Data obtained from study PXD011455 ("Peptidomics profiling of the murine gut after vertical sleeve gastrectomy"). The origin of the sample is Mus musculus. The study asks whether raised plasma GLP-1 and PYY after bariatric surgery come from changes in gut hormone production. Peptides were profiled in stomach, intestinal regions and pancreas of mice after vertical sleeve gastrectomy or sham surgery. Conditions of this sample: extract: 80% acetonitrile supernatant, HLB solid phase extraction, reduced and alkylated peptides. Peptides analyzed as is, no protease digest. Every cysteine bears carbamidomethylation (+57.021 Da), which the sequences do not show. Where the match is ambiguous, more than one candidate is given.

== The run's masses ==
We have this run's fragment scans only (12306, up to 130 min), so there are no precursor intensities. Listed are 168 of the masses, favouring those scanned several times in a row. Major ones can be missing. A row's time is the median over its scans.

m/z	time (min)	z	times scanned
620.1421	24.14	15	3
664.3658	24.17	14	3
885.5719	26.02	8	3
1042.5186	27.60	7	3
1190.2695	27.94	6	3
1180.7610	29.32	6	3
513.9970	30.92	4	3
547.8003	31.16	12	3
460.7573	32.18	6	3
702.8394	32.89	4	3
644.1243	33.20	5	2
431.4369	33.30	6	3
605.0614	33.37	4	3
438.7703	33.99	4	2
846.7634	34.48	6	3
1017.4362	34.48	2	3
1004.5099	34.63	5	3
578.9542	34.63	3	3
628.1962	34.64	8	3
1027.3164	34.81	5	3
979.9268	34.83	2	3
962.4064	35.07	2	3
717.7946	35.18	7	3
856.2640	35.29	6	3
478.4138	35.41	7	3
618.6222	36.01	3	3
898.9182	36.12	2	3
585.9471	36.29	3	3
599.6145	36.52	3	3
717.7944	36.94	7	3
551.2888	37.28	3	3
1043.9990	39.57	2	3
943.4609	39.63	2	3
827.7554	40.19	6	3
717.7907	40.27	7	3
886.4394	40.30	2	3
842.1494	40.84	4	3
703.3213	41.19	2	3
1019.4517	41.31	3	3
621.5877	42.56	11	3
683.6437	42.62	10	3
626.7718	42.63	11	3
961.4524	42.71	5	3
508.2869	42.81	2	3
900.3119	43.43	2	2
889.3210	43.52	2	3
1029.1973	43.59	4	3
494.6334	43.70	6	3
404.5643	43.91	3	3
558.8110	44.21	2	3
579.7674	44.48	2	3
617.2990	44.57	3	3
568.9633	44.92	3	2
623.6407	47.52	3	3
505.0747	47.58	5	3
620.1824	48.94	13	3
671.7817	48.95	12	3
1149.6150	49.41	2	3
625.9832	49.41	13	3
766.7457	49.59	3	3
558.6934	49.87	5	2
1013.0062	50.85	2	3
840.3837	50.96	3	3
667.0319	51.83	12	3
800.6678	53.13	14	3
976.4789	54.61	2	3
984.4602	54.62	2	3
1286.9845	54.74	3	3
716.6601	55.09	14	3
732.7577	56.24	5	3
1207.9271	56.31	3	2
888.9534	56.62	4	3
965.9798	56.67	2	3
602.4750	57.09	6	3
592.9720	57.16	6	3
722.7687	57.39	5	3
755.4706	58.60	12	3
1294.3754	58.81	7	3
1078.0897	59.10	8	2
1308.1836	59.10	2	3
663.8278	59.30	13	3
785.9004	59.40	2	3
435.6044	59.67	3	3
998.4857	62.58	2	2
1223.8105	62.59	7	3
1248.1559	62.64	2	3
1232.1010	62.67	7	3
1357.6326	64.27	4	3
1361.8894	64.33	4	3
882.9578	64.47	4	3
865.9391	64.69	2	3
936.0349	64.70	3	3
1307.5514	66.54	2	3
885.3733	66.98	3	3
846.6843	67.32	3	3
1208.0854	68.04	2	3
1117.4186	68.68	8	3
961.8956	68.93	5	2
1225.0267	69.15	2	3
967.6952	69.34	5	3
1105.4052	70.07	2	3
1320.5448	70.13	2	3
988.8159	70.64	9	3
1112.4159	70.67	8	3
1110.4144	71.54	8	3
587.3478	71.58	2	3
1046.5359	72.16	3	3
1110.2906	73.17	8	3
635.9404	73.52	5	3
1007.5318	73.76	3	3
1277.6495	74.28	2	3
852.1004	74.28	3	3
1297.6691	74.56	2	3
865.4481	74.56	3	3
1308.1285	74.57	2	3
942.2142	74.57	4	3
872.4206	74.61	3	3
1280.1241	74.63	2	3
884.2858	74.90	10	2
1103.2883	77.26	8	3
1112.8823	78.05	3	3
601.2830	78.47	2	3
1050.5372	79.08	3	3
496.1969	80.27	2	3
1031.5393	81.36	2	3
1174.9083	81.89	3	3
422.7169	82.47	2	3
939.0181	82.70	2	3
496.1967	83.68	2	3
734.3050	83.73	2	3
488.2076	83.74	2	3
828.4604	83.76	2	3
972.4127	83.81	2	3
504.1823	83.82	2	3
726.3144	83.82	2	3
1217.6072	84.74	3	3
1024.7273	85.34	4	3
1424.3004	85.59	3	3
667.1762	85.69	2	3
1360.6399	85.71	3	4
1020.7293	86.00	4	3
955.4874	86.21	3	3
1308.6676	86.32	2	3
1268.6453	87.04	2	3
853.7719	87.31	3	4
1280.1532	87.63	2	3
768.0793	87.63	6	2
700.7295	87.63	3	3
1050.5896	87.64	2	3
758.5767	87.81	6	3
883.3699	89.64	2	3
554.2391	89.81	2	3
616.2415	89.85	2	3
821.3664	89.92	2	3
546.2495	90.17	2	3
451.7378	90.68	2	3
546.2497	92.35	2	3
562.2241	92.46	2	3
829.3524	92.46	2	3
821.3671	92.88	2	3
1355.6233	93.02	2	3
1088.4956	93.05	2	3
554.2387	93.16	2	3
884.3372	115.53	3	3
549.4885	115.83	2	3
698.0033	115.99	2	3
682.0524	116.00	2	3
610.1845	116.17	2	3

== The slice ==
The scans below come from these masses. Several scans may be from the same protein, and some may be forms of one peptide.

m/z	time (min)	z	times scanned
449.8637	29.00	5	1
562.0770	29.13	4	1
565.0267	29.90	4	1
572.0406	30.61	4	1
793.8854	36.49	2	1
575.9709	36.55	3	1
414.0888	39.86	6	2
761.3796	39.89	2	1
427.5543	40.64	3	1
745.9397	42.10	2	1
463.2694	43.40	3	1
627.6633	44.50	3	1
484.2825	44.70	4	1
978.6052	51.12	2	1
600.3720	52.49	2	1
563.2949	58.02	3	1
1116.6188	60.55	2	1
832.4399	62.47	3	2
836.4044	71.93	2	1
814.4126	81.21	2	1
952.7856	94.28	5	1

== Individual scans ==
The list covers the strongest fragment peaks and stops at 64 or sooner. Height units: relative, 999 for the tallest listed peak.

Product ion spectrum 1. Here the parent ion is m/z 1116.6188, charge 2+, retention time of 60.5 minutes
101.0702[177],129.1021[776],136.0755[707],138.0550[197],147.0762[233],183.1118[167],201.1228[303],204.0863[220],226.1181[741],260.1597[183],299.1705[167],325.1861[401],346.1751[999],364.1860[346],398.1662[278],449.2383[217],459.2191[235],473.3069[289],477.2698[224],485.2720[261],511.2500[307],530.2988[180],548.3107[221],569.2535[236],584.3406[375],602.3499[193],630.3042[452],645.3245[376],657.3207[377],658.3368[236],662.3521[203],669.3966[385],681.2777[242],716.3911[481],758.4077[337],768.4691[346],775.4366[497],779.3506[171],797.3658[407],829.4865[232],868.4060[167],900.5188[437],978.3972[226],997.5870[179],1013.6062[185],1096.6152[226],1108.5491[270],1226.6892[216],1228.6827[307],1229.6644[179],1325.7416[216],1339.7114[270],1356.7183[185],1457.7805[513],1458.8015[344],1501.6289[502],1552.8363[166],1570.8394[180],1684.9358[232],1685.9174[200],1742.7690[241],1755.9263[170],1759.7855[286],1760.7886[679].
Plausible peptides:
- VTYLANLTQSQIALNEKLVN (99%)
Source protein: Eukaryotic translation initiation factor 3 subunit F (Eif3f, Q9DCH4)
Labelled peaks:
101.0702[177] imm Q,129.1021[776] ?,136.0755[707] imm Y,138.0550[197] ?,147.0762[233] ?,183.1118[167] b2-H2O,201.1228[303] b2,204.0863[220] ?,226.1181[741] ?,260.1597[183] ?,299.1705[167] internal LAN,325.1861[401] ?,346.1751[999] b3-H2O,364.1860[346] b3,398.1662[278] ?,449.2383[217] internal TYLA,459.2191[235] ?,473.3069[289] y4,477.2698[224] b4,485.2720[261] internal LNEK,511.2500[307] ?,530.2988[180] b5-H2O,548.3107[221] b5,569.2535[236] ?,584.3406[375] y5-H2O,602.3499[193] y5,630.3042[452] ?,645.3245[376] b6-NH3,657.3207[377] ?,658.3368[236] ?,662.3521[203] b6,669.3966[385] ?,681.2777[242] ?,716.3911[481] y6,758.4077[337] b7-NH3,768.4691[346] ?,775.4366[497] b7,779.3506[171] ?,797.3658[407] ?,829.4865[232] y7,868.4060[167] ?,900.5188[437] y8,978.3972[226] ?,997.5870[179] ?,1013.6062[185] y9,1096.6152[226] ?,1108.5491[270] ?,1226.6892[216] ?,1228.6827[307] y11,1229.6644[179] ?,1325.7416[216] ?,1339.7114[270] y12-NH3,1356.7183[185] ?,1457.7805[513] y13,1458.8015[344] ?,1501.6289[502] ?,1552.8363[166] ?,1570.8394[180] ?,1684.9358[232] y15,1685.9174[200] ?,1742.7690[241] ?,1755.9263[170] y16,1759.7855[286] ?,1760.7886[679] ?.

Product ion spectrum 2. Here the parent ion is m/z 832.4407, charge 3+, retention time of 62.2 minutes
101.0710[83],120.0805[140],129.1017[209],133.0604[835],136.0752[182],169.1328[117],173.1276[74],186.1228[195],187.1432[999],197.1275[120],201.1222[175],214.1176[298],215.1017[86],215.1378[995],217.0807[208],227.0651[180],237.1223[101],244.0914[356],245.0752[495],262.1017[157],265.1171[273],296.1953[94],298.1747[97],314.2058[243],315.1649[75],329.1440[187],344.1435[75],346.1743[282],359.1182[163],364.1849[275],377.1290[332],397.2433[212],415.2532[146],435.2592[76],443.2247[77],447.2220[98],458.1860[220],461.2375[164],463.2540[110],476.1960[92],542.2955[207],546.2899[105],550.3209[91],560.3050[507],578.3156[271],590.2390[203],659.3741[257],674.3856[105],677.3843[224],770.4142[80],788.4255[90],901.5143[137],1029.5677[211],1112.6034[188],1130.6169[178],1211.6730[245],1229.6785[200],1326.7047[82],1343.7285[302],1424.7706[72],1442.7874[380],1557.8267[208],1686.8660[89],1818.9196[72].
Plausible peptides:
- TLVTYVPVTTFKNLQTVNVDEN (90%)
Source protein: Large ribosomal subunit protein eL31 (Rpl31, P62900)
Labelled peaks:
101.0710[83] imm Q,120.0805[140] imm F,129.1017[209] ?,133.0604[835] y1,136.0752[182] imm Y,169.1328[117] ?,173.1276[74] internal VT-CO,186.1228[195] internal VN-CO,187.1432[999] a2,197.1275[120] b2-H2O,201.1222[175] internal VT,214.1176[298] internal VN,215.1017[86] internal VD,215.1378[995] b2,217.0807[208] ?,227.0651[180] ?,237.1223[101] internal TY-CO,244.0914[356] y2-H2O,245.0752[495] y2-NH3,262.1017[157] y2,265.1171[273] internal TY,296.1953[94] b3-H2O,298.1747[97] internal PVT,314.2058[243] b3,315.1649[75] internal TVN,329.1440[187] internal NVD,344.1435[75] internal VDE,346.1743[282] internal VTY-H2O,359.1182[163] y3-H2O,364.1849[275] internal VTY,377.1290[332] y3,397.2433[212] b4-H2O,415.2532[146] b4,435.2592[76] ?,443.2247[77] internal QTVN,447.2220[98] ?,458.1860[220] y4-H2O,461.2375[164] internal TYVP,463.2540[110] internal VTYV,476.1960[92] y4,542.2955[207] ?,546.2899[105] internal PVTTF,550.3209[91] a5,560.3050[507] b5-H2O,578.3156[271] b5,590.2390[203] y5,659.3741[257] b6-H2O,674.3856[105] internal PVTTFK,677.3843[224] b6,770.4142[80] ?,788.4255[90] ?,901.5143[137] ?,1029.5677[211] ?,1112.6034[188] ?,1130.6169[178] ?,1211.6730[245] ?,1229.6785[200] ?,1326.7047[82] ?,1343.7285[302] ?,1424.7706[72] ?,1442.7874[380] ?,1557.8267[208] ?,1686.8660[89] ?,1818.9196[72] y16.

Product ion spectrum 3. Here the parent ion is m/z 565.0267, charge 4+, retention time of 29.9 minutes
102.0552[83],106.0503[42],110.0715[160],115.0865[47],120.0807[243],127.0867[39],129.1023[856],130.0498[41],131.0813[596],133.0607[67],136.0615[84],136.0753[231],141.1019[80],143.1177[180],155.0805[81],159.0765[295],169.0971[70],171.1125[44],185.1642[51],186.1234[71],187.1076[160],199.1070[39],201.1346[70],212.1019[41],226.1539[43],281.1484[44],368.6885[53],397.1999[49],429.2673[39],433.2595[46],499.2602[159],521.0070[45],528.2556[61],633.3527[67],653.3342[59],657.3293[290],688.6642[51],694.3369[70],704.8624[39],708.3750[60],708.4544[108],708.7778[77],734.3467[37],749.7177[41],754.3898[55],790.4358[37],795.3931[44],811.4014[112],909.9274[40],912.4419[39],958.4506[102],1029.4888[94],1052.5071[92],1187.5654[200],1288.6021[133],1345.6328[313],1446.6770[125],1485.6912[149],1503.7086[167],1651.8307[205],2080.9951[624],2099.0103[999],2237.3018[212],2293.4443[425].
Plausible peptides:
- SAPRSTGPGTGTGTAYDRKDYV (99%)
Source protein: Claudin-3 (Cldn3, Q9Z0G9)
Labelled peaks:
102.0552[83] ?,106.0503[42] ?,110.0715[160] ?,115.0865[47] ?,120.0807[243] ?,127.0867[39] internal GP-CO,129.1023[856] ?,130.0498[41] ?,131.0813[596] a2,133.0607[67] ?,136.0615[84] ?,136.0753[231] imm Y,141.1019[80] internal AP-CO,143.1177[180] ?,155.0805[81] internal GP,159.0765[295] b2,169.0971[70] internal AP,171.1125[44] ?,185.1642[51] ?,186.1234[71] ?,187.1076[160] ?,199.1070[39] ?,201.1346[70] ?,212.1019[41] internal GPG,226.1539[43] ?,281.1484[44] y2,368.6885[53] b8-H2O++,397.1999[49] b9-H2O++,429.2673[39] ?,433.2595[46] ?,499.2602[159] b5,521.0070[45] ?,528.2556[61] ?,633.3527[67] ?,653.3342[59] ?,657.3293[290] b7,688.6642[51] ?,694.3369[70] ?,704.8624[39] ?,708.3750[60] ?,708.4544[108] ?,708.7778[77] ?,734.3467[37] ?,749.7177[41] ?,754.3898[55] b8,790.4358[37] ?,795.3931[44] y6,811.4014[112] b9,909.9274[40] ?,912.4419[39] b10,958.4506[102] y7,1029.4888[94] y8,1052.5071[92] b12-H2O,1187.5654[200] y10,1288.6021[133] y11,1345.6328[313] y12,1446.6770[125] y13,1485.6912[149] y14-H2O,1503.7086[167] y14,1651.8307[205] ?,2080.9951[624] y20-H2O,2099.0103[999] y20,2237.3018[212] ?,2293.4443[425] ?.

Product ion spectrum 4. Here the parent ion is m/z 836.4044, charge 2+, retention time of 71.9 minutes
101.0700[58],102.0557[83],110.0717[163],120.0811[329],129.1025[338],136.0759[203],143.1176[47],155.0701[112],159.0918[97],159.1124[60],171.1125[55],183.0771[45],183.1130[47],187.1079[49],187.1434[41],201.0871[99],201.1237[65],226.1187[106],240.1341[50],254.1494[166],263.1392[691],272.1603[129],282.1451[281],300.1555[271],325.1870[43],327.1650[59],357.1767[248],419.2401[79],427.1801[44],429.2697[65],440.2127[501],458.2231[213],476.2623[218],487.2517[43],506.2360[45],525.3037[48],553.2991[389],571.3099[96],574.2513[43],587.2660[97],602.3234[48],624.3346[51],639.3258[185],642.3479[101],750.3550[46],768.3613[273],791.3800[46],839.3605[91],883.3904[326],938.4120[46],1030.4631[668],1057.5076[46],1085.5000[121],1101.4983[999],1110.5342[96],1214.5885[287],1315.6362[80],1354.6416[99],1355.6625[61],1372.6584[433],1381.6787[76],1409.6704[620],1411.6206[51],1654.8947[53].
Plausible peptides:
- (+42.01)-ASVGTLAFDEYGRPF (99%)
Source protein: T-complex protein 1 subunit epsilon (Cct5, P80316)
Labelled peaks:
101.0700[58] ?,102.0557[83] imm E,110.0717[163] ?,120.0811[329] imm F,129.1025[338] ?,136.0759[203] imm Y,143.1176[47] ?,155.0701[112] ?,159.0918[97] ?,159.1124[60] internal SV-CO,171.1125[55] ?,183.0771[45] b2-H2O,183.1130[47] ?,187.1079[49] internal SV,187.1434[41] ?,201.0871[99] b2,201.1237[65] ?,226.1187[106] ?,240.1341[50] ?,254.1494[166] ?,263.1392[691] y2,272.1603[129] a3,282.1451[281] b3-H2O,300.1555[271] b3,325.1870[43] ?,327.1650[59] ?,357.1767[248] b4,419.2401[79] y3,427.1801[44] ?,429.2697[65] ?,440.2127[501] b5-H2O,458.2231[213] b5,476.2623[218] y4,487.2517[43] ?,506.2360[45] internal EYGR,525.3037[48] ?,553.2991[389] b6-H2O,571.3099[96] b6,574.2513[43] ?,587.2660[97] ?,602.3234[48] ?,624.3346[51] b7-H2O,639.3258[185] y5,642.3479[101] b7,750.3550[46] y6-H2O,768.3613[273] y6,791.3800[46] ?,839.3605[91] ?,883.3904[326] y7,938.4120[46] ?,1030.4631[668] y8,1057.5076[46] ?,1085.5000[121] ?,1101.4983[999] y9,1110.5342[96] ?,1214.5885[287] y10,1315.6362[80] y11,1354.6416[99] y12-H2O,1355.6625[61] ?,1372.6584[433] y12,1381.6787[76] a13,1409.6704[620] b13,1411.6206[51] ?,1654.8947[53] ?.

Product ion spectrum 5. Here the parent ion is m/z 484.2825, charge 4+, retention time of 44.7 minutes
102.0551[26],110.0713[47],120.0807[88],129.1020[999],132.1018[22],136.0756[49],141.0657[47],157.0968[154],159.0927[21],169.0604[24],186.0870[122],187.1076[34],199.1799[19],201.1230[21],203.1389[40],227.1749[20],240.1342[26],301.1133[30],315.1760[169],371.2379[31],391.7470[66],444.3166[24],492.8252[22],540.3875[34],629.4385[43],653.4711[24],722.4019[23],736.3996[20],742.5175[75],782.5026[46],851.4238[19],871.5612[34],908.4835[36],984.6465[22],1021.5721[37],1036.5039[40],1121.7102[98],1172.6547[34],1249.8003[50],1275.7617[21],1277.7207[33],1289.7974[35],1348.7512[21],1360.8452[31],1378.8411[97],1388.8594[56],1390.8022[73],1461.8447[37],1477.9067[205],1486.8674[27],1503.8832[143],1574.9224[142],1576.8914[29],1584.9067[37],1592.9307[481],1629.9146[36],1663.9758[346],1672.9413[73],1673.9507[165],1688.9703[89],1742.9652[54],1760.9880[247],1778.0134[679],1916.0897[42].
Plausible peptides:
- GVNADVEKHLELGKKLLA (99%)
Source protein: DnaJ homolog subfamily C member 3 (Dnajc3, Q91YW3)
Labelled peaks:
102.0551[26] imm E,110.0713[47] imm H,120.0807[88] ?,129.1020[999] a2,132.1018[22] ?,136.0756[49] ?,141.0657[47] ?,157.0968[154] b2,159.0927[21] ?,169.0604[24] ?,186.0870[122] internal NA,187.1076[34] ?,199.1799[19] internal LL-CO,201.1230[21] ?,203.1389[40] y2,227.1749[20] internal LL,240.1342[26] ?,301.1133[30] internal NAD,315.1760[169] ?,371.2379[31] ?,391.7470[66] ?,444.3166[24] y4,492.8252[22] y9++,540.3875[34] ?,629.4385[43] y6,653.4711[24] ?,722.4019[23] ?,736.3996[20] ?,742.5175[75] y7,782.5026[46] ?,851.4238[19] ?,871.5612[34] y8,908.4835[36] ?,984.6465[22] y9,1021.5721[37] ?,1036.5039[40] ?,1121.7102[98] y10,1172.6547[34] ?,1249.8003[50] y11,1275.7617[21] ?,1277.7207[33] ?,1289.7974[35] ?,1348.7512[21] ?,1360.8452[31] ?,1378.8411[97] y12,1388.8594[56] ?,1390.8022[73] ?,1461.8447[37] ?,1477.9067[205] y13,1486.8674[27] ?,1503.8832[143] ?,1574.9224[142] y14-H2O,1576.8914[29] ?,1584.9067[37] ?,1592.9307[481] y14,1629.9146[36] ?,1663.9758[346] y15,1672.9413[73] ?,1673.9507[165] ?,1688.9703[89] ?,1742.9652[54] ?,1760.9880[247] y16-NH3,1778.0134[679] y16,1916.0897[42] ?.

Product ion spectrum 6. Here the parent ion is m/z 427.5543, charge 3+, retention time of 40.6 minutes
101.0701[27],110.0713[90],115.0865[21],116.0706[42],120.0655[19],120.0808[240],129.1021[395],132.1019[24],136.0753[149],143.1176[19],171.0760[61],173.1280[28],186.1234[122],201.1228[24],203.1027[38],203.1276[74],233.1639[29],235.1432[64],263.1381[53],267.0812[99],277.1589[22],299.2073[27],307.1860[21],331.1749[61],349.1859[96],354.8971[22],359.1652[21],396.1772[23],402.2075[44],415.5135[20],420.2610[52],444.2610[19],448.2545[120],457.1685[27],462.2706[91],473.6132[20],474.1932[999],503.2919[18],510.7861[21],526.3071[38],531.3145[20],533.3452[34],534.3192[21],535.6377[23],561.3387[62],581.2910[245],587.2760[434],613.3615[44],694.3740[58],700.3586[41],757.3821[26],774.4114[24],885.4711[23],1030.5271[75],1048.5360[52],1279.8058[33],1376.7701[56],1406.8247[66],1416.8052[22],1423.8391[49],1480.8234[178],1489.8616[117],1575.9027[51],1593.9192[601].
Plausible peptides:
- RDSDILGKYVD (99%)
Source protein: 10 kDa heat shock protein, mitochondrial (Hspe1, Q64433)
Labelled peaks:
101.0701[27] ?,110.0713[90] ?,115.0865[21] ?,116.0706[42] ?,120.0655[19] ?,120.0808[240] ?,129.1021[395] ?,132.1019[24] ?,136.0753[149] imm Y,143.1176[19] ?,171.0760[61] ?,173.1280[28] ?,186.1234[122] ?,201.1228[24] ?,203.1027[38] ?,203.1276[74] ?,233.1639[29] ?,235.1432[64] ?,263.1381[53] ?,267.0812[99] ?,277.1589[22] ?,299.2073[27] internal LGK,307.1860[21] ?,331.1749[61] a3,349.1859[96] internal GKY,354.8971[22] ?,359.1652[21] b3,396.1772[23] y3,402.2075[44] ?,415.5135[20] ?,420.2610[52] ?,444.2610[19] ?,448.2545[120] internal GKYV,457.1685[27] b4-NH3,462.2706[91] internal LGKY,473.6132[20] ?,474.1932[999] b4,503.2919[18] ?,510.7861[21] ?,526.3071[38] ?,531.3145[20] ?,533.3452[34] ?,534.3192[21] ?,535.6377[23] ?,561.3387[62] ?,581.2910[245] y5,587.2760[434] b5,613.3615[44] ?,694.3740[58] y6,700.3586[41] b6,757.3821[26] b7,774.4114[24] ?,885.4711[23] b8,1030.5271[75] b9-H2O,1048.5360[52] b9,1279.8058[33] ?,1376.7701[56] ?,1406.8247[66] ?,1416.8052[22] ?,1423.8391[49] ?,1480.8234[178] ?,1489.8616[117] ?,1575.9027[51] ?,1593.9192[601] ?.

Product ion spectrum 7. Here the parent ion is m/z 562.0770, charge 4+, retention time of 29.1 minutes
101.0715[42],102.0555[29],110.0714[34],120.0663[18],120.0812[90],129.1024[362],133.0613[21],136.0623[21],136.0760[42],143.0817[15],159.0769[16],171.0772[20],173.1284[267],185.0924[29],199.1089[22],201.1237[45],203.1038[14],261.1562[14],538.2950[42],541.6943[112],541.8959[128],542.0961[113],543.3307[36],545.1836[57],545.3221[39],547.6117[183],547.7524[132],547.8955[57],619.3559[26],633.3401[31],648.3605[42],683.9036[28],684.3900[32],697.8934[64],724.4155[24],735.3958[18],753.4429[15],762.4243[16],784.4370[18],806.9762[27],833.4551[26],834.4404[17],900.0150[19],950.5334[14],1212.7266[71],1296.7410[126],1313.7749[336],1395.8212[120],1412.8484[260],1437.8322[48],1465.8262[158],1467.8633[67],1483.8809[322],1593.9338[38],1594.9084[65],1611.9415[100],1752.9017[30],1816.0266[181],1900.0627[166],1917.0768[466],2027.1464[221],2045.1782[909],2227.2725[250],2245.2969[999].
Plausible peptides:
- SIKTGFQAVTGKRAQLRAKAN (90%)
Source protein: Eukaryotic translation initiation factor 2 subunit 2 (Eif2s2, Q99L45)
Labelled peaks:
101.0715[42] imm Q,102.0555[29] ?,110.0714[34] ?,120.0663[18] ?,120.0812[90] imm F,129.1024[362] ?,133.0613[21] y1,136.0623[21] ?,136.0760[42] ?,143.0817[15] ?,159.0769[16] internal TG,171.0772[20] ?,173.1284[267] a2,185.0924[29] ?,199.1089[22] ?,201.1237[45] b2,203.1038[14] ?,261.1562[14] ?,538.2950[42] ?,541.6943[112] ?,541.8959[128] ?,542.0961[113] ?,543.3307[36] ?,545.1836[57] ?,545.3221[39] ?,547.6117[183] ?,547.7524[132] ?,547.8955[57] ?,619.3559[26] ?,633.3401[31] ?,648.3605[42] ?,683.9036[28] ?,684.3900[32] ?,697.8934[64] ?,724.4155[24] ?,735.3958[18] ?,753.4429[15] ?,762.4243[16] b7,784.4370[18] ?,806.9762[27] ?,833.4551[26] b8,834.4404[17] ?,900.0150[19] y17-NH3++,950.5334[14] y18-NH3++,1212.7266[71] y11,1296.7410[126] y12-NH3,1313.7749[336] y12,1395.8212[120] y13-NH3,1412.8484[260] y13,1437.8322[48] ?,1465.8262[158] ?,1467.8633[67] ?,1483.8809[322] y14,1593.9338[38] y15-H2O,1594.9084[65] y15-NH3,1611.9415[100] y15,1752.9017[30] ?,1816.0266[181] y17,1900.0627[166] y18-NH3,1917.0768[466] y18,2027.1464[221] y19-H2O,2045.1782[909] y19,2227.2725[250] ?,2245.2969[999] precursor.

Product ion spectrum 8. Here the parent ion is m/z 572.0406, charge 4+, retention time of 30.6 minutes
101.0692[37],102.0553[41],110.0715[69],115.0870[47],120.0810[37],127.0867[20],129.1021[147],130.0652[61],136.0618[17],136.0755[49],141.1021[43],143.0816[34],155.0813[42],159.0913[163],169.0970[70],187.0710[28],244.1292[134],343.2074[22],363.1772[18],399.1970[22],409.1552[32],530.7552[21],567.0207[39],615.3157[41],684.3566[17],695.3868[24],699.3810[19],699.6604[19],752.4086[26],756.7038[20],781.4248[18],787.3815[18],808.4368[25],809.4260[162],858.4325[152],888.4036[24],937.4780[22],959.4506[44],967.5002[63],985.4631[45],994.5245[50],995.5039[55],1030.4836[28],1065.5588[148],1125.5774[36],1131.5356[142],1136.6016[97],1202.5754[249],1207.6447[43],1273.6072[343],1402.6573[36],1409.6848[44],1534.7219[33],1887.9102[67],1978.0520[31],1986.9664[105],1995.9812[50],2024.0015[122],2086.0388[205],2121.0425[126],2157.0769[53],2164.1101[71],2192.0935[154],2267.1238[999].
Plausible peptides:
- QAVVRASGGWAAASDSRKGGEPAG (99%)
Source protein: Glutathione hydrolase 1 proenzyme (Ggt1, Q60928)
Labelled peaks:
101.0692[37] a1,102.0553[41] imm E,110.0715[69] ?,115.0870[47] internal AA-CO,120.0810[37] ?,127.0867[20] ?,129.1021[147] ?,130.0652[61] ?,136.0618[17] ?,136.0755[49] ?,141.1021[43] internal PA-CO,143.0816[34] internal AA,155.0813[42] ?,159.0913[163] imm W,169.0970[70] internal PA,187.0710[28] internal GE,244.1292[134] y3,343.2074[22] ?,363.1772[18] ?,399.1970[22] ?,409.1552[32] ?,530.7552[21] y11++,567.0207[39] ?,615.3157[41] y7,684.3566[17] ?,695.3868[24] b7-NH3,699.3810[19] ?,699.6604[19] ?,752.4086[26] b8-NH3,756.7038[20] ?,781.4248[18] ?,787.3815[18] y17++,808.4368[25] b9-H2O,809.4260[162] b9-NH3,858.4325[152] y9,888.4036[24] ?,937.4780[22] ?,959.4506[44] ?,967.5002[63] ?,985.4631[45] y21-NH3++,994.5245[50] b10-H2O,995.5039[55] b10-NH3,1030.4836[28] ?,1065.5588[148] b11-H2O,1125.5774[36] ?,1131.5356[142] y12,1136.6016[97] b12-H2O,1202.5754[249] y13,1207.6447[43] b13-H2O,1273.6072[343] y14,1402.6573[36] ?,1409.6848[44] b15-H2O,1534.7219[33] ?,1887.9102[67] y20,1978.0520[31] ?,1986.9664[105] y21,1995.9812[50] ?,2024.0015[122] b21-H2O,2086.0388[205] y22,2121.0425[126] b22-H2O,2157.0769[53] y23,2164.1101[71] ?,2192.0935[154] b23-H2O,2267.1238[999] ?.

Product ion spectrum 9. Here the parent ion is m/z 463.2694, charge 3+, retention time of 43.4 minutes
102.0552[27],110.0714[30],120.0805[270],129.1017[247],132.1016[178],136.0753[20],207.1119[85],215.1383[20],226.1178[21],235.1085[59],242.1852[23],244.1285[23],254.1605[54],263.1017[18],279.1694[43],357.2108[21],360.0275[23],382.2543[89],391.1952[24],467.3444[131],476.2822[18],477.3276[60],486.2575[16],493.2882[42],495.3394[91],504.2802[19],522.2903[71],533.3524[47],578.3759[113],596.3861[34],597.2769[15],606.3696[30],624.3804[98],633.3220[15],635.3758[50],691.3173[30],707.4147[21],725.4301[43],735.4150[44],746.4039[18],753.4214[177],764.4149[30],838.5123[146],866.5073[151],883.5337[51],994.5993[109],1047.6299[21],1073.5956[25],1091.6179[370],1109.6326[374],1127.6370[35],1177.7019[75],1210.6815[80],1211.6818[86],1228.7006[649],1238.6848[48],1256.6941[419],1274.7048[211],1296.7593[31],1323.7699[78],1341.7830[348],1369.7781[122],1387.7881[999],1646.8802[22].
Plausible peptides:
- PRKIEEIKDFL (98%)
Source protein: Large ribosomal subunit protein eL38 (Rpl38, Q9JJI8)
Labelled peaks:
102.0552[27] imm E,110.0714[30] ?,120.0805[270] imm F,129.1017[247] ?,132.1016[178] y1,136.0753[20] ?,207.1119[85] ?,215.1383[20] ?,226.1178[21] ?,235.1085[59] internal DF-CO,242.1852[23] internal KI,244.1285[23] internal KD,254.1605[54] b2,263.1017[18] internal DF,279.1694[43] y2,357.2108[21] internal IKD,360.0275[23] ?,382.2543[89] b3,391.1952[24] internal KDF,467.3444[131] a4,476.2822[18] ?,477.3276[60] b4-H2O,486.2575[16] internal EIKD,493.2882[42] ?,495.3394[91] b4,504.2802[19] y4-H2O,522.2903[71] y4,533.3524[47] ?,578.3759[113] ?,596.3861[34] a5,597.2769[15] ?,606.3696[30] b5-H2O,624.3804[98] b5,633.3220[15] ?,635.3758[50] y5,691.3173[30] ?,707.4147[21] ?,725.4301[43] a6,735.4150[44] b6-H2O,746.4039[18] y6-H2O,753.4214[177] b6,764.4149[30] y6,838.5123[146] a7,866.5073[151] b7,883.5337[51] ?,994.5993[109] b8,1047.6299[21] ?,1073.5956[25] ?,1091.6179[370] b9-H2O,1109.6326[374] b9,1127.6370[35] ?,1177.7019[75] ?,1210.6815[80] ?,1211.6818[86] ?,1228.7006[649] a10,1238.6848[48] b10-H2O,1256.6941[419] b10,1274.7048[211] ?,1296.7593[31] ?,1323.7699[78] ?,1341.7830[348] ?,1369.7781[122] ?,1387.7881[999] precursor,1646.8802[22] ?.

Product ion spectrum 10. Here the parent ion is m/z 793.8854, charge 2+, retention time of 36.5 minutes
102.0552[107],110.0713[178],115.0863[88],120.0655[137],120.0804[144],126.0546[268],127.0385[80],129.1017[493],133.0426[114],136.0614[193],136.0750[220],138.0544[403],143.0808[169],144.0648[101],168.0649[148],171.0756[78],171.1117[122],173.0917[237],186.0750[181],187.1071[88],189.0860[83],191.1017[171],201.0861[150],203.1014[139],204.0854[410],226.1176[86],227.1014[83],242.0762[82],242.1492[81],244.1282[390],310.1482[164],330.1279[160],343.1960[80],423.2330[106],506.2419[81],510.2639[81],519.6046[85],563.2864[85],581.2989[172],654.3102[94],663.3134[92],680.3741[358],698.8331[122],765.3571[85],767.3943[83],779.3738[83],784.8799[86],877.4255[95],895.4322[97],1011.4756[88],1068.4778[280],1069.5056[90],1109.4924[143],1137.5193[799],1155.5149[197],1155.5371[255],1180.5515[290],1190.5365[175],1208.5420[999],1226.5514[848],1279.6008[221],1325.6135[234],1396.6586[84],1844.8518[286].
Plausible peptides:
- TAHLSAVSEDGSAVAAT (99%)
Source protein: Glutathione hydrolase 1 proenzyme (Ggt1, Q60928)
Labelled peaks:
102.0552[107] y1-H2O,110.0713[178] imm H,115.0863[88] internal AA-CO,120.0655[137] y1,120.0804[144] ?,126.0546[268] ?,127.0385[80] ?,129.1017[493] ?,133.0426[114] ?,136.0614[193] ?,136.0750[220] ?,138.0544[403] ?,143.0808[169] internal AA,144.0648[101] ?,168.0649[148] ?,171.0756[78] ?,171.1117[122] internal AV,173.0917[237] b2,186.0750[181] ?,187.1071[88] internal VS,189.0860[83] ?,191.1017[171] y2,201.0861[150] ?,203.1014[139] ?,204.0854[410] ?,226.1176[86] ?,227.1014[83] ?,242.0762[82] ?,242.1492[81] internal AVA,244.1282[390] y3-H2O,310.1482[164] b3,330.1279[160] ?,343.1960[80] y4-H2O,423.2330[106] b4,506.2419[81] b10++,510.2639[81] b5,519.6046[85] ?,563.2864[85] b6-H2O,581.2989[172] b6,654.3102[94] b14-H2O++,663.3134[92] b14++,680.3741[358] b7,698.8331[122] b15++,765.3571[85] ?,767.3943[83] b8,779.3738[83] ?,784.8799[86] precursor-H2O++,877.4255[95] ?,895.4322[97] ?,1011.4756[88] b10,1068.4778[280] b11,1069.5056[90] ?,1109.4924[143] ?,1137.5193[799] b12-H2O,1155.5149[197] ?,1155.5371[255] b12,1180.5515[290] ?,1190.5365[175] ?,1208.5420[999] b13-H2O,1226.5514[848] b13,1279.6008[221] ?,1325.6135[234] b14,1396.6586[84] b15,1844.8518[286] ?.

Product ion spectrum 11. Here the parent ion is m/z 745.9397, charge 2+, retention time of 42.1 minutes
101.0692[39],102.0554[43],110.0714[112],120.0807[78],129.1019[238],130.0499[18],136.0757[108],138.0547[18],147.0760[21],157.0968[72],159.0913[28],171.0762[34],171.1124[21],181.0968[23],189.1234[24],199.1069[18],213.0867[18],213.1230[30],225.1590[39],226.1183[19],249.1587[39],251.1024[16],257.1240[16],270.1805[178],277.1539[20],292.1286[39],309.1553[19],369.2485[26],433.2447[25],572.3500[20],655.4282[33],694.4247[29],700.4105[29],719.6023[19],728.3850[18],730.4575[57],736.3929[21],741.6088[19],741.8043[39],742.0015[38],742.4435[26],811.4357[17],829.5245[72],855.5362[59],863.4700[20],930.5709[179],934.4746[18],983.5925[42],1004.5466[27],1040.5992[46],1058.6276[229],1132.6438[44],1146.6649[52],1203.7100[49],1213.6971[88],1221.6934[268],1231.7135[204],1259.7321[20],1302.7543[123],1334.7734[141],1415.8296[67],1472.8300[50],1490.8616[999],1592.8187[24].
Plausible peptides:
- GVLYQTVSRKVALG (99%)
Source protein: Collagen alpha-1(VI) chain (Col6a1, Q04857)
Labelled peaks:
101.0692[39] imm Q,102.0554[43] ?,110.0714[112] ?,120.0807[78] ?,129.1019[238] a2,130.0499[18] ?,136.0757[108] imm Y,138.0547[18] ?,147.0760[21] ?,157.0968[72] b2,159.0913[28] ?,171.0762[34] ?,171.1124[21] y2-H2O,181.0968[23] ?,189.1234[24] y2,199.1069[18] ?,213.0867[18] ?,213.1230[30] ?,225.1590[39] ?,226.1183[19] ?,249.1587[39] internal LY-CO,251.1024[16] ?,257.1240[16] ?,270.1805[178] b3,277.1539[20] internal LY,292.1286[39] internal YQ,309.1553[19] ?,369.2485[26] ?,433.2447[25] b4,572.3500[20] ?,655.4282[33] ?,694.4247[29] ?,700.4105[29] ?,719.6023[19] ?,728.3850[18] ?,730.4575[57] y7,736.3929[21] ?,741.6088[19] ?,741.8043[39] ?,742.0015[38] ?,742.4435[26] ?,811.4357[17] ?,829.5245[72] y8,855.5362[59] ?,863.4700[20] ?,930.5709[179] y9,934.4746[18] ?,983.5925[42] ?,1004.5466[27] b9,1040.5992[46] ?,1058.6276[229] y10,1132.6438[44] b10,1146.6649[52] ?,1203.7100[49] a11,1213.6971[88] b11-H2O,1221.6934[268] y11,1231.7135[204] b11,1259.7321[20] ?,1302.7543[123] b12,1334.7734[141] y12,1415.8296[67] b13,1472.8300[50] ?,1490.8616[999] precursor,1592.8187[24] ?.

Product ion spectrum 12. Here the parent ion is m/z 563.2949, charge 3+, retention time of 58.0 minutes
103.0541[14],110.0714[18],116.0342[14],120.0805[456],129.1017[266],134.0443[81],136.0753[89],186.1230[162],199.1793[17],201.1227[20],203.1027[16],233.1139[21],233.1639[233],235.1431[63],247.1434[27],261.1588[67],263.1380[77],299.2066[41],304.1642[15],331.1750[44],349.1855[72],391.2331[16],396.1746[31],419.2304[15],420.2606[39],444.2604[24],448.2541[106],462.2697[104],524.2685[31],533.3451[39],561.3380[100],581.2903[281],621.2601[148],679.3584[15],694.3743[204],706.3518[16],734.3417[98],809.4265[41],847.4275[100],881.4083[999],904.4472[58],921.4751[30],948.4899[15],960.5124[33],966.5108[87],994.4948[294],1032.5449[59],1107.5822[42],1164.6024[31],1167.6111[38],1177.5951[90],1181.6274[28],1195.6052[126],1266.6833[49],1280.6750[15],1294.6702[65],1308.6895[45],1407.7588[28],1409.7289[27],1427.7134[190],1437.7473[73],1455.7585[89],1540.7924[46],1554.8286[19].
Relative to scan 6, the neutral mass is about 407.22 Da heavier. Shared peaks include scan 6's y3, y5 and y6. Moved by the same mass: that scan's b4 to 881.4083 (b7 here), b5 to 994.4948 (b8 here), b6 to 1107.5822 (b9 here), b7 to 1164.6024 (b10 here), b9 to 1455.7585 (b12 here).
Plausible peptides:
- FLFRDSDILGKYVD (99%)
Source protein: 10 kDa heat shock protein, mitochondrial (Hspe1, Q64433)
Labelled peaks:
103.0541[14] ?,110.0714[18] ?,116.0342[14] y1-H2O,120.0805[456] imm F,129.1017[266] ?,134.0443[81] y1,136.0753[89] imm Y,186.1230[162] internal GK,199.1793[17] ?,201.1227[20] ?,203.1027[16] ?,233.1139[21] y2,233.1639[233] a2,235.1431[63] internal YV-CO,247.1434[27] ?,261.1588[67] b2,263.1380[77] internal YV,299.2066[41] internal LGK,304.1642[15] ?,331.1750[44] b5-H2O++,349.1855[72] internal GKY,391.2331[16] internal KYV,396.1746[31] y3,419.2304[15] ?,420.2606[39] ?,444.2604[24] ?,448.2541[106] internal GKYV,462.2697[104] internal LGKY,524.2685[31] y4,533.3451[39] ?,561.3380[100] ?,581.2903[281] y5,621.2601[148] ?,679.3584[15] b5,694.3743[204] y6,706.3518[16] ?,734.3417[98] ?,809.4265[41] ?,847.4275[100] ?,881.4083[999] b7,904.4472[58] ?,921.4751[30] ?,948.4899[15] ?,960.5124[33] ?,966.5108[87] ?,994.4948[294] b8,1032.5449[59] ?,1107.5822[42] b9,1164.6024[31] b10,1167.6111[38] ?,1177.5951[90] ?,1181.6274[28] ?,1195.6052[126] ?,1266.6833[49] ?,1280.6750[15] ?,1294.6702[65] ?,1308.6895[45] ?,1407.7588[28] ?,1409.7289[27] ?,1427.7134[190] y12,1437.7473[73] b12-H2O,1455.7585[89] b12,1540.7924[46] y13,1554.8286[19] b13.

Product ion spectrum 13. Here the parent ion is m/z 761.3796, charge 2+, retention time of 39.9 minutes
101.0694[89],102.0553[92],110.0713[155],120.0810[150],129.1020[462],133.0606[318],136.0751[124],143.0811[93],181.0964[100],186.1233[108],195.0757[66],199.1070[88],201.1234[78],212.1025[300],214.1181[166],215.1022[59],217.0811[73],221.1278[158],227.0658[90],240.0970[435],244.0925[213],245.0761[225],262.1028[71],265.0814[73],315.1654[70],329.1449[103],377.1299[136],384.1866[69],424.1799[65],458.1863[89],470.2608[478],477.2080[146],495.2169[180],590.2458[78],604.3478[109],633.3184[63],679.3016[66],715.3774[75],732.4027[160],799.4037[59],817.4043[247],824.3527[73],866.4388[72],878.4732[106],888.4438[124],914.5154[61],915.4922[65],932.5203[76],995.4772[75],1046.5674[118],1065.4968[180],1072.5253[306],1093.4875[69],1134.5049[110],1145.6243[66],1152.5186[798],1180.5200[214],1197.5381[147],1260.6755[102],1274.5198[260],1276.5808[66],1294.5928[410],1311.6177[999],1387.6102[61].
Against scan 2, this peptide measures about 973.56 Da lighter. The peaks in common include that scan's y1, y2, y3 and y5.
Plausible peptides:
- TFKNLQTVNVDEN (99%)
Source protein: Large ribosomal subunit protein eL31 (Rpl31, P62900)
Labelled peaks:
101.0694[89] imm Q,102.0553[92] imm E,110.0713[155] ?,120.0810[150] imm F,129.1020[462] ?,133.0606[318] y1,136.0751[124] ?,143.0811[93] ?,181.0964[100] ?,186.1233[108] ?,195.0757[66] ?,199.1070[88] ?,201.1234[78] ?,212.1025[300] ?,214.1181[166] ?,215.1022[59] ?,217.0811[73] ?,221.1278[158] a2,227.0658[90] ?,240.0970[435] ?,244.0925[213] y2-H2O,245.0761[225] y2-NH3,262.1028[71] y2,265.0814[73] ?,315.1654[70] internal TVN,329.1449[103] internal NVD,377.1299[136] y3,384.1866[69] ?,424.1799[65] ?,458.1863[89] y4-H2O,470.2608[478] ?,477.2080[146] ?,495.2169[180] ?,590.2458[78] y5,604.3478[109] b5,633.3184[63] ?,679.3016[66] ?,715.3774[75] b6-NH3,732.4027[160] b6,799.4037[59] ?,817.4043[247] ?,824.3527[73] ?,866.4388[72] ?,878.4732[106] ?,888.4438[124] ?,914.5154[61] b8-H2O,915.4922[65] b8-NH3,932.5203[76] b8,995.4772[75] ?,1046.5674[118] b9,1065.4968[180] ?,1072.5253[306] ?,1093.4875[69] ?,1134.5049[110] ?,1145.6243[66] b10,1152.5186[798] ?,1180.5200[214] ?,1197.5381[147] ?,1260.6755[102] b11,1274.5198[260] ?,1276.5808[66] ?,1294.5928[410] ?,1311.6177[999] ?,1387.6102[61] ?.

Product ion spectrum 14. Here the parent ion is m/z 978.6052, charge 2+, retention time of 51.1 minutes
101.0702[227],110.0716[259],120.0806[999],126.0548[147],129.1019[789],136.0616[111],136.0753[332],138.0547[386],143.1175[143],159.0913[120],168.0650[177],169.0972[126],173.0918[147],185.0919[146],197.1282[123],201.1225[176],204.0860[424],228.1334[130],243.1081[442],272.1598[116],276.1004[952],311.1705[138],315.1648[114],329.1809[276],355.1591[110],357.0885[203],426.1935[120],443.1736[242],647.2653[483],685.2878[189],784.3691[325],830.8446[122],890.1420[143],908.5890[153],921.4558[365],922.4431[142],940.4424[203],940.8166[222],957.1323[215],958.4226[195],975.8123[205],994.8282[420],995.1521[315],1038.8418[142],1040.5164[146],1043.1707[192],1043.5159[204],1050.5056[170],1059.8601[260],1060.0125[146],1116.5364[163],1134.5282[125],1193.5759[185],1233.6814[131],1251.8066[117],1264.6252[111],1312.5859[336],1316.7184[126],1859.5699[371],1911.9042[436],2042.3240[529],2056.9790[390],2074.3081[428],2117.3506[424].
Plausible peptides: no confident match

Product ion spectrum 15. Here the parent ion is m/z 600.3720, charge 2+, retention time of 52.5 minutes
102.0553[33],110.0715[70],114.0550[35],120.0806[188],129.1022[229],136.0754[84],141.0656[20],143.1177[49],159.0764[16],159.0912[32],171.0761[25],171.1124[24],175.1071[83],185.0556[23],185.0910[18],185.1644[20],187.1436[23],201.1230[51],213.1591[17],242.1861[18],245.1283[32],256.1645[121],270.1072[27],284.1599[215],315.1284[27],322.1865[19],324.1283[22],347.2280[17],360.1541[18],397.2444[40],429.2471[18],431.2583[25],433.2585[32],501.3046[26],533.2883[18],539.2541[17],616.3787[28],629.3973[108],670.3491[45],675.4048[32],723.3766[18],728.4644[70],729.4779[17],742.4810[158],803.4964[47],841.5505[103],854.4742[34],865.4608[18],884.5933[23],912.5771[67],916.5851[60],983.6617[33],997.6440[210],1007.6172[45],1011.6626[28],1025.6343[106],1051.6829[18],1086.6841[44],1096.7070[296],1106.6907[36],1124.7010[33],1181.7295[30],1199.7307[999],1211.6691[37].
Plausible peptides:
- (+42.01)-AGLLKKTTGLVG (99%)
Source protein: NADH dehydrogenase [ubiquinone] 1 alpha subcomplex subunit 5 (Ndufa5, Q9CPP6)
Labelled peaks:
102.0553[33] ?,110.0715[70] ?,114.0550[35] b1,120.0806[188] ?,129.1022[229] ?,136.0754[84] ?,141.0656[20] ?,143.1177[49] ?,159.0764[16] ?,159.0912[32] ?,171.0761[25] b2,171.1124[24] ?,175.1071[83] y2,185.0556[23] ?,185.0910[18] ?,185.1644[20] ?,187.1436[23] ?,201.1230[51] ?,213.1591[17] ?,242.1861[18] ?,245.1283[32] ?,256.1645[121] a3,270.1072[27] ?,284.1599[215] b3,315.1284[27] ?,322.1865[19] ?,324.1283[22] ?,347.2280[17] ?,360.1541[18] ?,397.2444[40] b4,429.2471[18] ?,431.2583[25] ?,433.2585[32] ?,501.3046[26] ?,533.2883[18] ?,539.2541[17] ?,616.3787[28] ?,629.3973[108] ?,670.3491[45] ?,675.4048[32] y7,723.3766[18] ?,728.4644[70] ?,729.4779[17] ?,742.4810[158] ?,803.4964[47] y8,841.5505[103] ?,854.4742[34] ?,865.4608[18] ?,884.5933[23] ?,912.5771[67] ?,916.5851[60] y9,983.6617[33] ?,997.6440[210] a10,1007.6172[45] b10-H2O,1011.6626[28] y10-H2O,1025.6343[106] b10,1051.6829[18] ?,1086.6841[44] y11,1096.7070[296] a11,1106.6907[36] b11-H2O,1124.7010[33] b11,1181.7295[30] ?,1199.7307[999] precursor,1211.6691[37] ?.

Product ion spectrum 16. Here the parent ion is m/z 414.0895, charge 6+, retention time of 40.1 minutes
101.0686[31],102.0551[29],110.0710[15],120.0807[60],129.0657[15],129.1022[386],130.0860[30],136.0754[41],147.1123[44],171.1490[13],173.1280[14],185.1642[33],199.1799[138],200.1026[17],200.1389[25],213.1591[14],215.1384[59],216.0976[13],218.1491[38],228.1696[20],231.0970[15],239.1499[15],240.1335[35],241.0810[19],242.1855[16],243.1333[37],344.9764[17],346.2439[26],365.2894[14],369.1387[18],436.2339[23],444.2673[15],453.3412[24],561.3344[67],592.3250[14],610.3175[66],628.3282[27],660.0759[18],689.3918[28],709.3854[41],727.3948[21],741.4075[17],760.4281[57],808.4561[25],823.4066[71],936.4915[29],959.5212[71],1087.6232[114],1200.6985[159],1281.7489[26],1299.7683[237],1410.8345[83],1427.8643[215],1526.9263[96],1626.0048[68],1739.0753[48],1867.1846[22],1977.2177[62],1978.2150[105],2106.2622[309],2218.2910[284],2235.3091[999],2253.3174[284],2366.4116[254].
Plausible peptides:
- LIEEQKIVVKVLKAQAQSQKAK (99%)
Source protein: Large ribosomal subunit protein eL34 (Rpl34, Q9D1R9)
Labelled peaks:
101.0686[31] ?,102.0551[29] imm E,110.0710[15] ?,120.0807[60] ?,129.0657[15] ?,129.1022[386] y1-H2O,130.0860[30] y1-NH3,136.0754[41] ?,147.1123[44] y1,171.1490[13] ?,173.1280[14] ?,185.1642[33] internal IV-CO,199.1799[138] a2,200.1026[17] internal AQ,200.1389[25] y2-H2O,213.1591[14] internal IV,215.1384[59] internal IE-CO,216.0976[13] internal QS,218.1491[38] y2,228.1696[20] internal VK,231.0970[15] ?,239.1499[15] ?,240.1335[35] ?,241.0810[19] ?,242.1855[16] internal KI,243.1333[37] internal IE,344.9764[17] ?,346.2439[26] y3,365.2894[14] ?,369.1387[18] ?,436.2339[23] y8-NH3++,444.2673[15] ?,453.3412[24] ?,561.3344[67] y5,592.3250[14] ?,610.3175[66] ?,628.3282[27] ?,660.0759[18] ?,689.3918[28] y6,709.3854[41] ?,727.3948[21] ?,741.4075[17] b6,760.4281[57] y7,808.4561[25] ?,823.4066[71] ?,936.4915[29] ?,959.5212[71] y9,1087.6232[114] y10,1200.6985[159] y11,1281.7489[26] y12-H2O,1299.7683[237] y12,1410.8345[83] y13-NH3,1427.8643[215] y13,1526.9263[96] y14,1626.0048[68] y15,1739.0753[48] y16,1867.1846[22] y17,1977.2177[62] y18-H2O,1978.2150[105] y18-NH3,2106.2622[309] y19-H2O,2218.2910[284] ?,2235.3091[999] y20-H2O,2253.3174[284] y20,2366.4116[254] y21.

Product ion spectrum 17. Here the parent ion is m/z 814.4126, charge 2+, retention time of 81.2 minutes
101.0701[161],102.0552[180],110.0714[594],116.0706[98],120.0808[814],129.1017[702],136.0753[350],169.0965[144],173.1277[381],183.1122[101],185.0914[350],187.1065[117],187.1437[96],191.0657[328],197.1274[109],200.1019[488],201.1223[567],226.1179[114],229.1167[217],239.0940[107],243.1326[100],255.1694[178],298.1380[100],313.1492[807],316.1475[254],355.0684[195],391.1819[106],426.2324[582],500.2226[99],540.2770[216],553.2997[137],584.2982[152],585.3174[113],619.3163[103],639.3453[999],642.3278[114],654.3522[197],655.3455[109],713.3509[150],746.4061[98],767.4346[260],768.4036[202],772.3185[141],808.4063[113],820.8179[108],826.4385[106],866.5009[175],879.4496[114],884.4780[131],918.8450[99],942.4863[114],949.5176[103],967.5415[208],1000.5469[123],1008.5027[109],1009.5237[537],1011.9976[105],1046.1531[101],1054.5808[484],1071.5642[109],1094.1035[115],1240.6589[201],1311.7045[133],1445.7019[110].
Plausible peptides:
- (+42.01)-AAQLNVEQLEVSLDG (99%)
Source protein: Golgi resident protein GCP60 (Acbd3, Q8BMP6)
Labelled peaks:
101.0701[161] imm Q,102.0552[180] imm E,110.0714[594] ?,116.0706[98] ?,120.0808[814] ?,129.1017[702] ?,136.0753[350] ?,169.0965[144] ?,173.1277[381] ?,183.1122[101] ?,185.0914[350] b2,187.1065[117] ?,187.1437[96] ?,191.0657[328] y2,197.1274[109] ?,200.1019[488] ?,201.1223[567] ?,226.1179[114] ?,229.1167[217] ?,239.0940[107] ?,243.1326[100] ?,255.1694[178] ?,298.1380[100] internal EVS-H2O,313.1492[807] b3,316.1475[254] internal EVS,355.0684[195] ?,391.1819[106] y4,426.2324[582] b4,500.2226[99] ?,540.2770[216] b5,553.2997[137] ?,584.2982[152] ?,585.3174[113] ?,619.3163[103] ?,639.3453[999] b6,642.3278[114] ?,654.3522[197] ?,655.3455[109] ?,713.3509[150] ?,746.4061[98] ?,767.4346[260] ?,768.4036[202] ?,772.3185[141] ?,808.4063[113] ?,820.8179[108] ?,826.4385[106] ?,866.5009[175] ?,879.4496[114] ?,884.4780[131] ?,918.8450[99] ?,942.4863[114] ?,949.5176[103] ?,967.5415[208] ?,1000.5469[123] ?,1008.5027[109] ?,1009.5237[537] b9,1011.9976[105] ?,1046.1531[101] ?,1054.5808[484] ?,1071.5642[109] ?,1094.1035[115] ?,1240.6589[201] ?,1311.7045[133] ?,1445.7019[110] ?.

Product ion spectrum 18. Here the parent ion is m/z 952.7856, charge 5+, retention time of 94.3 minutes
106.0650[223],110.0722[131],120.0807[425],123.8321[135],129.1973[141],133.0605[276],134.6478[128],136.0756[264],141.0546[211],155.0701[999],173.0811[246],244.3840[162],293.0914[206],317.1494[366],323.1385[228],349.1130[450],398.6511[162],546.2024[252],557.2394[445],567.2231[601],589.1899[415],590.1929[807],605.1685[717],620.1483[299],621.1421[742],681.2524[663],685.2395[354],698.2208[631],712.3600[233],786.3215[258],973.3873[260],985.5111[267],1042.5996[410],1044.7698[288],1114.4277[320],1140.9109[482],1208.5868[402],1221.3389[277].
Plausible peptides: no peptide assigned

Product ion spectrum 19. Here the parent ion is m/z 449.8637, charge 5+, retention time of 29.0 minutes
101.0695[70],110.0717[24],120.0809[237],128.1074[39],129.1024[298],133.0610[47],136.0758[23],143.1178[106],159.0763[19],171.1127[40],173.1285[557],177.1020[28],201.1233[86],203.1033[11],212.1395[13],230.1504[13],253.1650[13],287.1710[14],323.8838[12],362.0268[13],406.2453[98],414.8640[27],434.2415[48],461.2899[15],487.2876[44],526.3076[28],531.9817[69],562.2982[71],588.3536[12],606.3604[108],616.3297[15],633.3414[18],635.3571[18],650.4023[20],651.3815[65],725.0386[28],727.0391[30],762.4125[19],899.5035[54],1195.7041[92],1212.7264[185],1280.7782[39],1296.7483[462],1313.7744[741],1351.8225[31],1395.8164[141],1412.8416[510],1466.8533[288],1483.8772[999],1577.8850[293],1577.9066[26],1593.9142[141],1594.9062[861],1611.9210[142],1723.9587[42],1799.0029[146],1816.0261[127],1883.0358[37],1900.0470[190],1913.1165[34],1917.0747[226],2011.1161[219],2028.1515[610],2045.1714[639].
The same neutral mass as scan 7, in a different charge state and at about the same time. Shared peaks include scan 7's y1, y11, y12, y13, y14, y17, y18 and y19.
Plausible peptides:
- SIKTGFQAVTGKRAQLRAKAN (99%)
Source protein: Eukaryotic translation initiation factor 2 subunit 2 (Eif2s2, Q99L45)
Labelled peaks:
101.0695[70] imm Q,110.0717[24] ?,120.0809[237] imm F,128.1074[39] ?,129.1024[298] ?,133.0610[47] y1,136.0758[23] ?,143.1178[106] internal AV-CO,159.0763[19] internal TG,171.1127[40] internal AV,173.1285[557] a2,177.1020[28] ?,201.1233[86] b2,203.1033[11] ?,212.1395[13] internal KT-H2O,230.1504[13] internal KT,253.1650[13] ?,287.1710[14] internal KTG,323.8838[12] ?,362.0268[13] ?,406.2453[98] ?,414.8640[27] ?,434.2415[48] internal KTGF,461.2899[15] ?,487.2876[44] b5,526.3076[28] ?,531.9817[69] ?,562.2982[71] ?,588.3536[12] ?,606.3604[108] ?,616.3297[15] ?,633.3414[18] ?,635.3571[18] ?,650.4023[20] ?,651.3815[65] ?,725.0386[28] ?,727.0391[30] ?,762.4125[19] b7,899.5035[54] y17-H2O++,1195.7041[92] y11-NH3,1212.7264[185] y11,1280.7782[39] ?,1296.7483[462] y12-NH3,1313.7744[741] y12,1351.8225[31] ?,1395.8164[141] y13-NH3,1412.8416[510] y13,1466.8533[288] y14-NH3,1483.8772[999] y14,1577.8850[293] ?,1577.9066[26] ?,1593.9142[141] y15-H2O,1594.9062[861] y15-NH3,1611.9210[142] ?,1723.9587[42] ?,1799.0029[146] y17-NH3,1816.0261[127] y17,1883.0358[37] ?,1900.0470[190] y18-NH3,1913.1165[34] ?,1917.0747[226] y18,2011.1161[219] ?,2028.1515[610] y19-NH3,2045.1714[639] y19.

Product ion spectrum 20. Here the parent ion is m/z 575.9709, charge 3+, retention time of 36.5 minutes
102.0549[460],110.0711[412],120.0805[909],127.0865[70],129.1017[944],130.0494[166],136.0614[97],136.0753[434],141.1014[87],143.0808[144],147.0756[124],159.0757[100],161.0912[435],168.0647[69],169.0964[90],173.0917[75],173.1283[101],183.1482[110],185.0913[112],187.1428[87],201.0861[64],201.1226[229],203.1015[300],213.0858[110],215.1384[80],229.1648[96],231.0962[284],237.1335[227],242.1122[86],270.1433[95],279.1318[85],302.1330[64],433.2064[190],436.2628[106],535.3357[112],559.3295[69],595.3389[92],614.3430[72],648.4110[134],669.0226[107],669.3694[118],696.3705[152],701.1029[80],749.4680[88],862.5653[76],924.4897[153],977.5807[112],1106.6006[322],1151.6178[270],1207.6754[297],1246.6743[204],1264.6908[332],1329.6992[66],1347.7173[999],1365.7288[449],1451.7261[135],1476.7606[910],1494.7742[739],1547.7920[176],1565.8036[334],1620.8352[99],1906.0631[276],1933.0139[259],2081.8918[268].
Plausible peptides:
- VHKAVLTIDETGTEAAA (99%)
Source protein: Alpha-1-antitrypsin 1-2 (Serpina1b, P22599) (or a close relative)
Labelled peaks:
102.0549[460] imm E,110.0711[412] imm H,120.0805[909] ?,127.0865[70] ?,129.1017[944] ?,130.0494[166] ?,136.0614[97] ?,136.0753[434] ?,141.1014[87] ?,143.0808[144] y2-H2O,147.0756[124] ?,159.0757[100] internal TG,161.0912[435] y2,168.0647[69] ?,169.0964[90] ?,173.0917[75] internal EA-CO,173.1283[101] ?,183.1482[110] ?,185.0913[112] ?,187.1428[87] internal LT-CO,201.0861[64] internal EA,201.1226[229] ?,203.1015[300] internal ET-CO,213.0858[110] internal ET-H2O,215.1384[80] internal LT,229.1648[96] ?,231.0962[284] internal ET,237.1335[227] b2,242.1122[86] ?,270.1433[95] ?,279.1318[85] ?,302.1330[64] internal TEA,433.2064[190] ?,436.2628[106] b4,535.3357[112] b5,559.3295[69] ?,595.3389[92] b11-H2O++,614.3430[72] ?,648.4110[134] b6,669.0226[107] ?,669.3694[118] ?,696.3705[152] ?,701.1029[80] ?,749.4680[88] b7,862.5653[76] b8,924.4897[153] ?,977.5807[112] b9,1106.6006[322] b10,1151.6178[270] ?,1207.6754[297] b11,1246.6743[204] b12-H2O,1264.6908[332] b12,1329.6992[66] ?,1347.7173[999] b13-H2O,1365.7288[449] b13,1451.7261[135] ?,1476.7606[910] b14-H2O,1494.7742[739] b14,1547.7920[176] b15-H2O,1565.8036[334] b15,1620.8352[99] ?,1906.0631[276] ?,1933.0139[259] ?,2081.8918[268] ?.

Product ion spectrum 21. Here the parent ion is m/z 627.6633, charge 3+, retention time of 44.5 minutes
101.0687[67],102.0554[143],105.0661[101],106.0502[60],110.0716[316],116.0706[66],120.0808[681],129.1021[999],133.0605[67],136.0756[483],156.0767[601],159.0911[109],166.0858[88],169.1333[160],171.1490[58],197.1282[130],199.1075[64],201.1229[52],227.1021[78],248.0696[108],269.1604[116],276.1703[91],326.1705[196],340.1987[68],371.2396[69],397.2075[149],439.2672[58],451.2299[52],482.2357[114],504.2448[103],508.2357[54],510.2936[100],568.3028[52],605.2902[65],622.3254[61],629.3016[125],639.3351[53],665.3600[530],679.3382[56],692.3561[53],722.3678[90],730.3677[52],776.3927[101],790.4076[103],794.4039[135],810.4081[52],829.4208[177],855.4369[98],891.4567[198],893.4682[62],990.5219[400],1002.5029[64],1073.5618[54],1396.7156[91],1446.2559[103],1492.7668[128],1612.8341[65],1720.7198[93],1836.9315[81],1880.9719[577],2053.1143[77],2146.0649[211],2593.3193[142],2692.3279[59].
Plausible peptides:
- (+42.01)-AFKDTGKTPVEPEVAIH (99%)
Source protein: Small ribosomal subunit protein uS10 (Rps20, P60867)
Labelled peaks:
101.0687[67] ?,102.0554[143] imm E,105.0661[101] ?,106.0502[60] ?,110.0716[316] imm H,116.0706[66] ?,120.0808[681] imm F,129.1021[999] ?,133.0605[67] ?,136.0756[483] ?,156.0767[601] y1,159.0911[109] ?,166.0858[88] ?,169.1333[160] ?,171.1490[58] ?,197.1282[130] ?,199.1075[64] ?,201.1229[52] ?,227.1021[78] ?,248.0696[108] ?,269.1604[116] y2,276.1703[91] ?,326.1705[196] internal PVE,340.1987[68] y3,371.2396[69] ?,397.2075[149] internal PEVA,439.2672[58] y4,451.2299[52] ?,482.2357[114] ?,504.2448[103] b4,508.2357[54] ?,510.2936[100] internal PEVAI,568.3028[52] y5,605.2902[65] b5,622.3254[61] ?,629.3016[125] ?,639.3351[53] ?,665.3600[530] y6,679.3382[56] ?,692.3561[53] ?,722.3678[90] ?,730.3677[52] ?,776.3927[101] y7-H2O,790.4076[103] b7,794.4039[135] y7,810.4081[52] ?,829.4208[177] ?,855.4369[98] ?,891.4567[198] b8,893.4682[62] y8,990.5219[400] y9,1002.5029[64] ?,1073.5618[54] y10-H2O,1396.7156[91] ?,1446.2559[103] ?,1492.7668[128] y14,1612.8341[65] b15,1720.7198[93] ?,1836.9315[81] ?,1880.9719[577] precursor,2053.1143[77] ?,2146.0649[211] ?,2593.3193[142] ?,2692.3279[59] ?.

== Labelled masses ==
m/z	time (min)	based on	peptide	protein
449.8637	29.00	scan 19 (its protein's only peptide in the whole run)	SIKTGFQAVTGKRAQLRAKAN	Eif2s2 (rests on one peptide)
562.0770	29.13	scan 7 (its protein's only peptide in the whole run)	SIKTGFQAVTGKRAQLRAKAN	Eif2s2 (rests on one peptide)
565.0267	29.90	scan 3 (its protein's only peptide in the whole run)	SAPRSTGPGTGTGTAYDRKDYV	Cldn3 (rests on one peptide)
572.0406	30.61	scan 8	QAVVRASGGWAAASDSRKGGEPAG	Ggt1
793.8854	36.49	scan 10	TAHLSAVSEDGSAVAAT	Ggt1
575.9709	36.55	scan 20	VHKAVLTIDETGTEAAA	Serpina1b (or a close relative)
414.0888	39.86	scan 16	LIEEQKIVVKVLKAQAQSQKAK	Rpl34
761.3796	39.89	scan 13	TFKNLQTVNVDEN	Rpl31
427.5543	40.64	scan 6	RDSDILGKYVD	Hspe1
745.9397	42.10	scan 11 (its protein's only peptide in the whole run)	GVLYQTVSRKVALG	Col6a1 (rests on one peptide)
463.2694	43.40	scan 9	PRKIEEIKDFL	Rpl38
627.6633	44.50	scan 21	(+42.01)-AFKDTGKTPVEPEVAIH	Rps20
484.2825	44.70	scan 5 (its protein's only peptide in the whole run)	GVNADVEKHLELGKKLLA	Dnajc3 (rests on one peptide)
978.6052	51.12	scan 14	no label	-
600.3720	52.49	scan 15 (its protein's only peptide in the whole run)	(+42.01)-AGLLKKTTGLVG	Ndufa5 (rests on one peptide)
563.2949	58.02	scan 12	FLFRDSDILGKYVD	Hspe1
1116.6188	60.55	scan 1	VTYLANLTQSQIALNEKLVN	Eif3f
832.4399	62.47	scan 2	TLVTYVPVTTFKNLQTVNVDEN	Rpl31
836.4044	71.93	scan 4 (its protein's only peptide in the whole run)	(+42.01)-ASVGTLAFDEYGRPF	Cct5 (rests on one peptide)
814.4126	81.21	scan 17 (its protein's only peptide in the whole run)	(+42.01)-AAQLNVEQLEVSLDG	Acbd3 (rests on one peptide)
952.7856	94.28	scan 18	no label	-

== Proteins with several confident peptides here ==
- Scans 2 and 13: 2 peptides of Large ribosomal subunit protein eL31 (Rpl31, P62900). These scans cover residues 104-125 of its 125 residues.
- Scans 6 and 12: 2 peptides of 10 kDa heat shock protein, mitochondrial (Hspe1, Q64433). These scans cover residues 89-102 of its 102 residues.
- Scans 8 and 10: 2 peptides of Glutathione hydrolase 1 proenzyme (Ggt1, Q60928). These scans cover residues 380-396 and 544-567 of its 568 residues.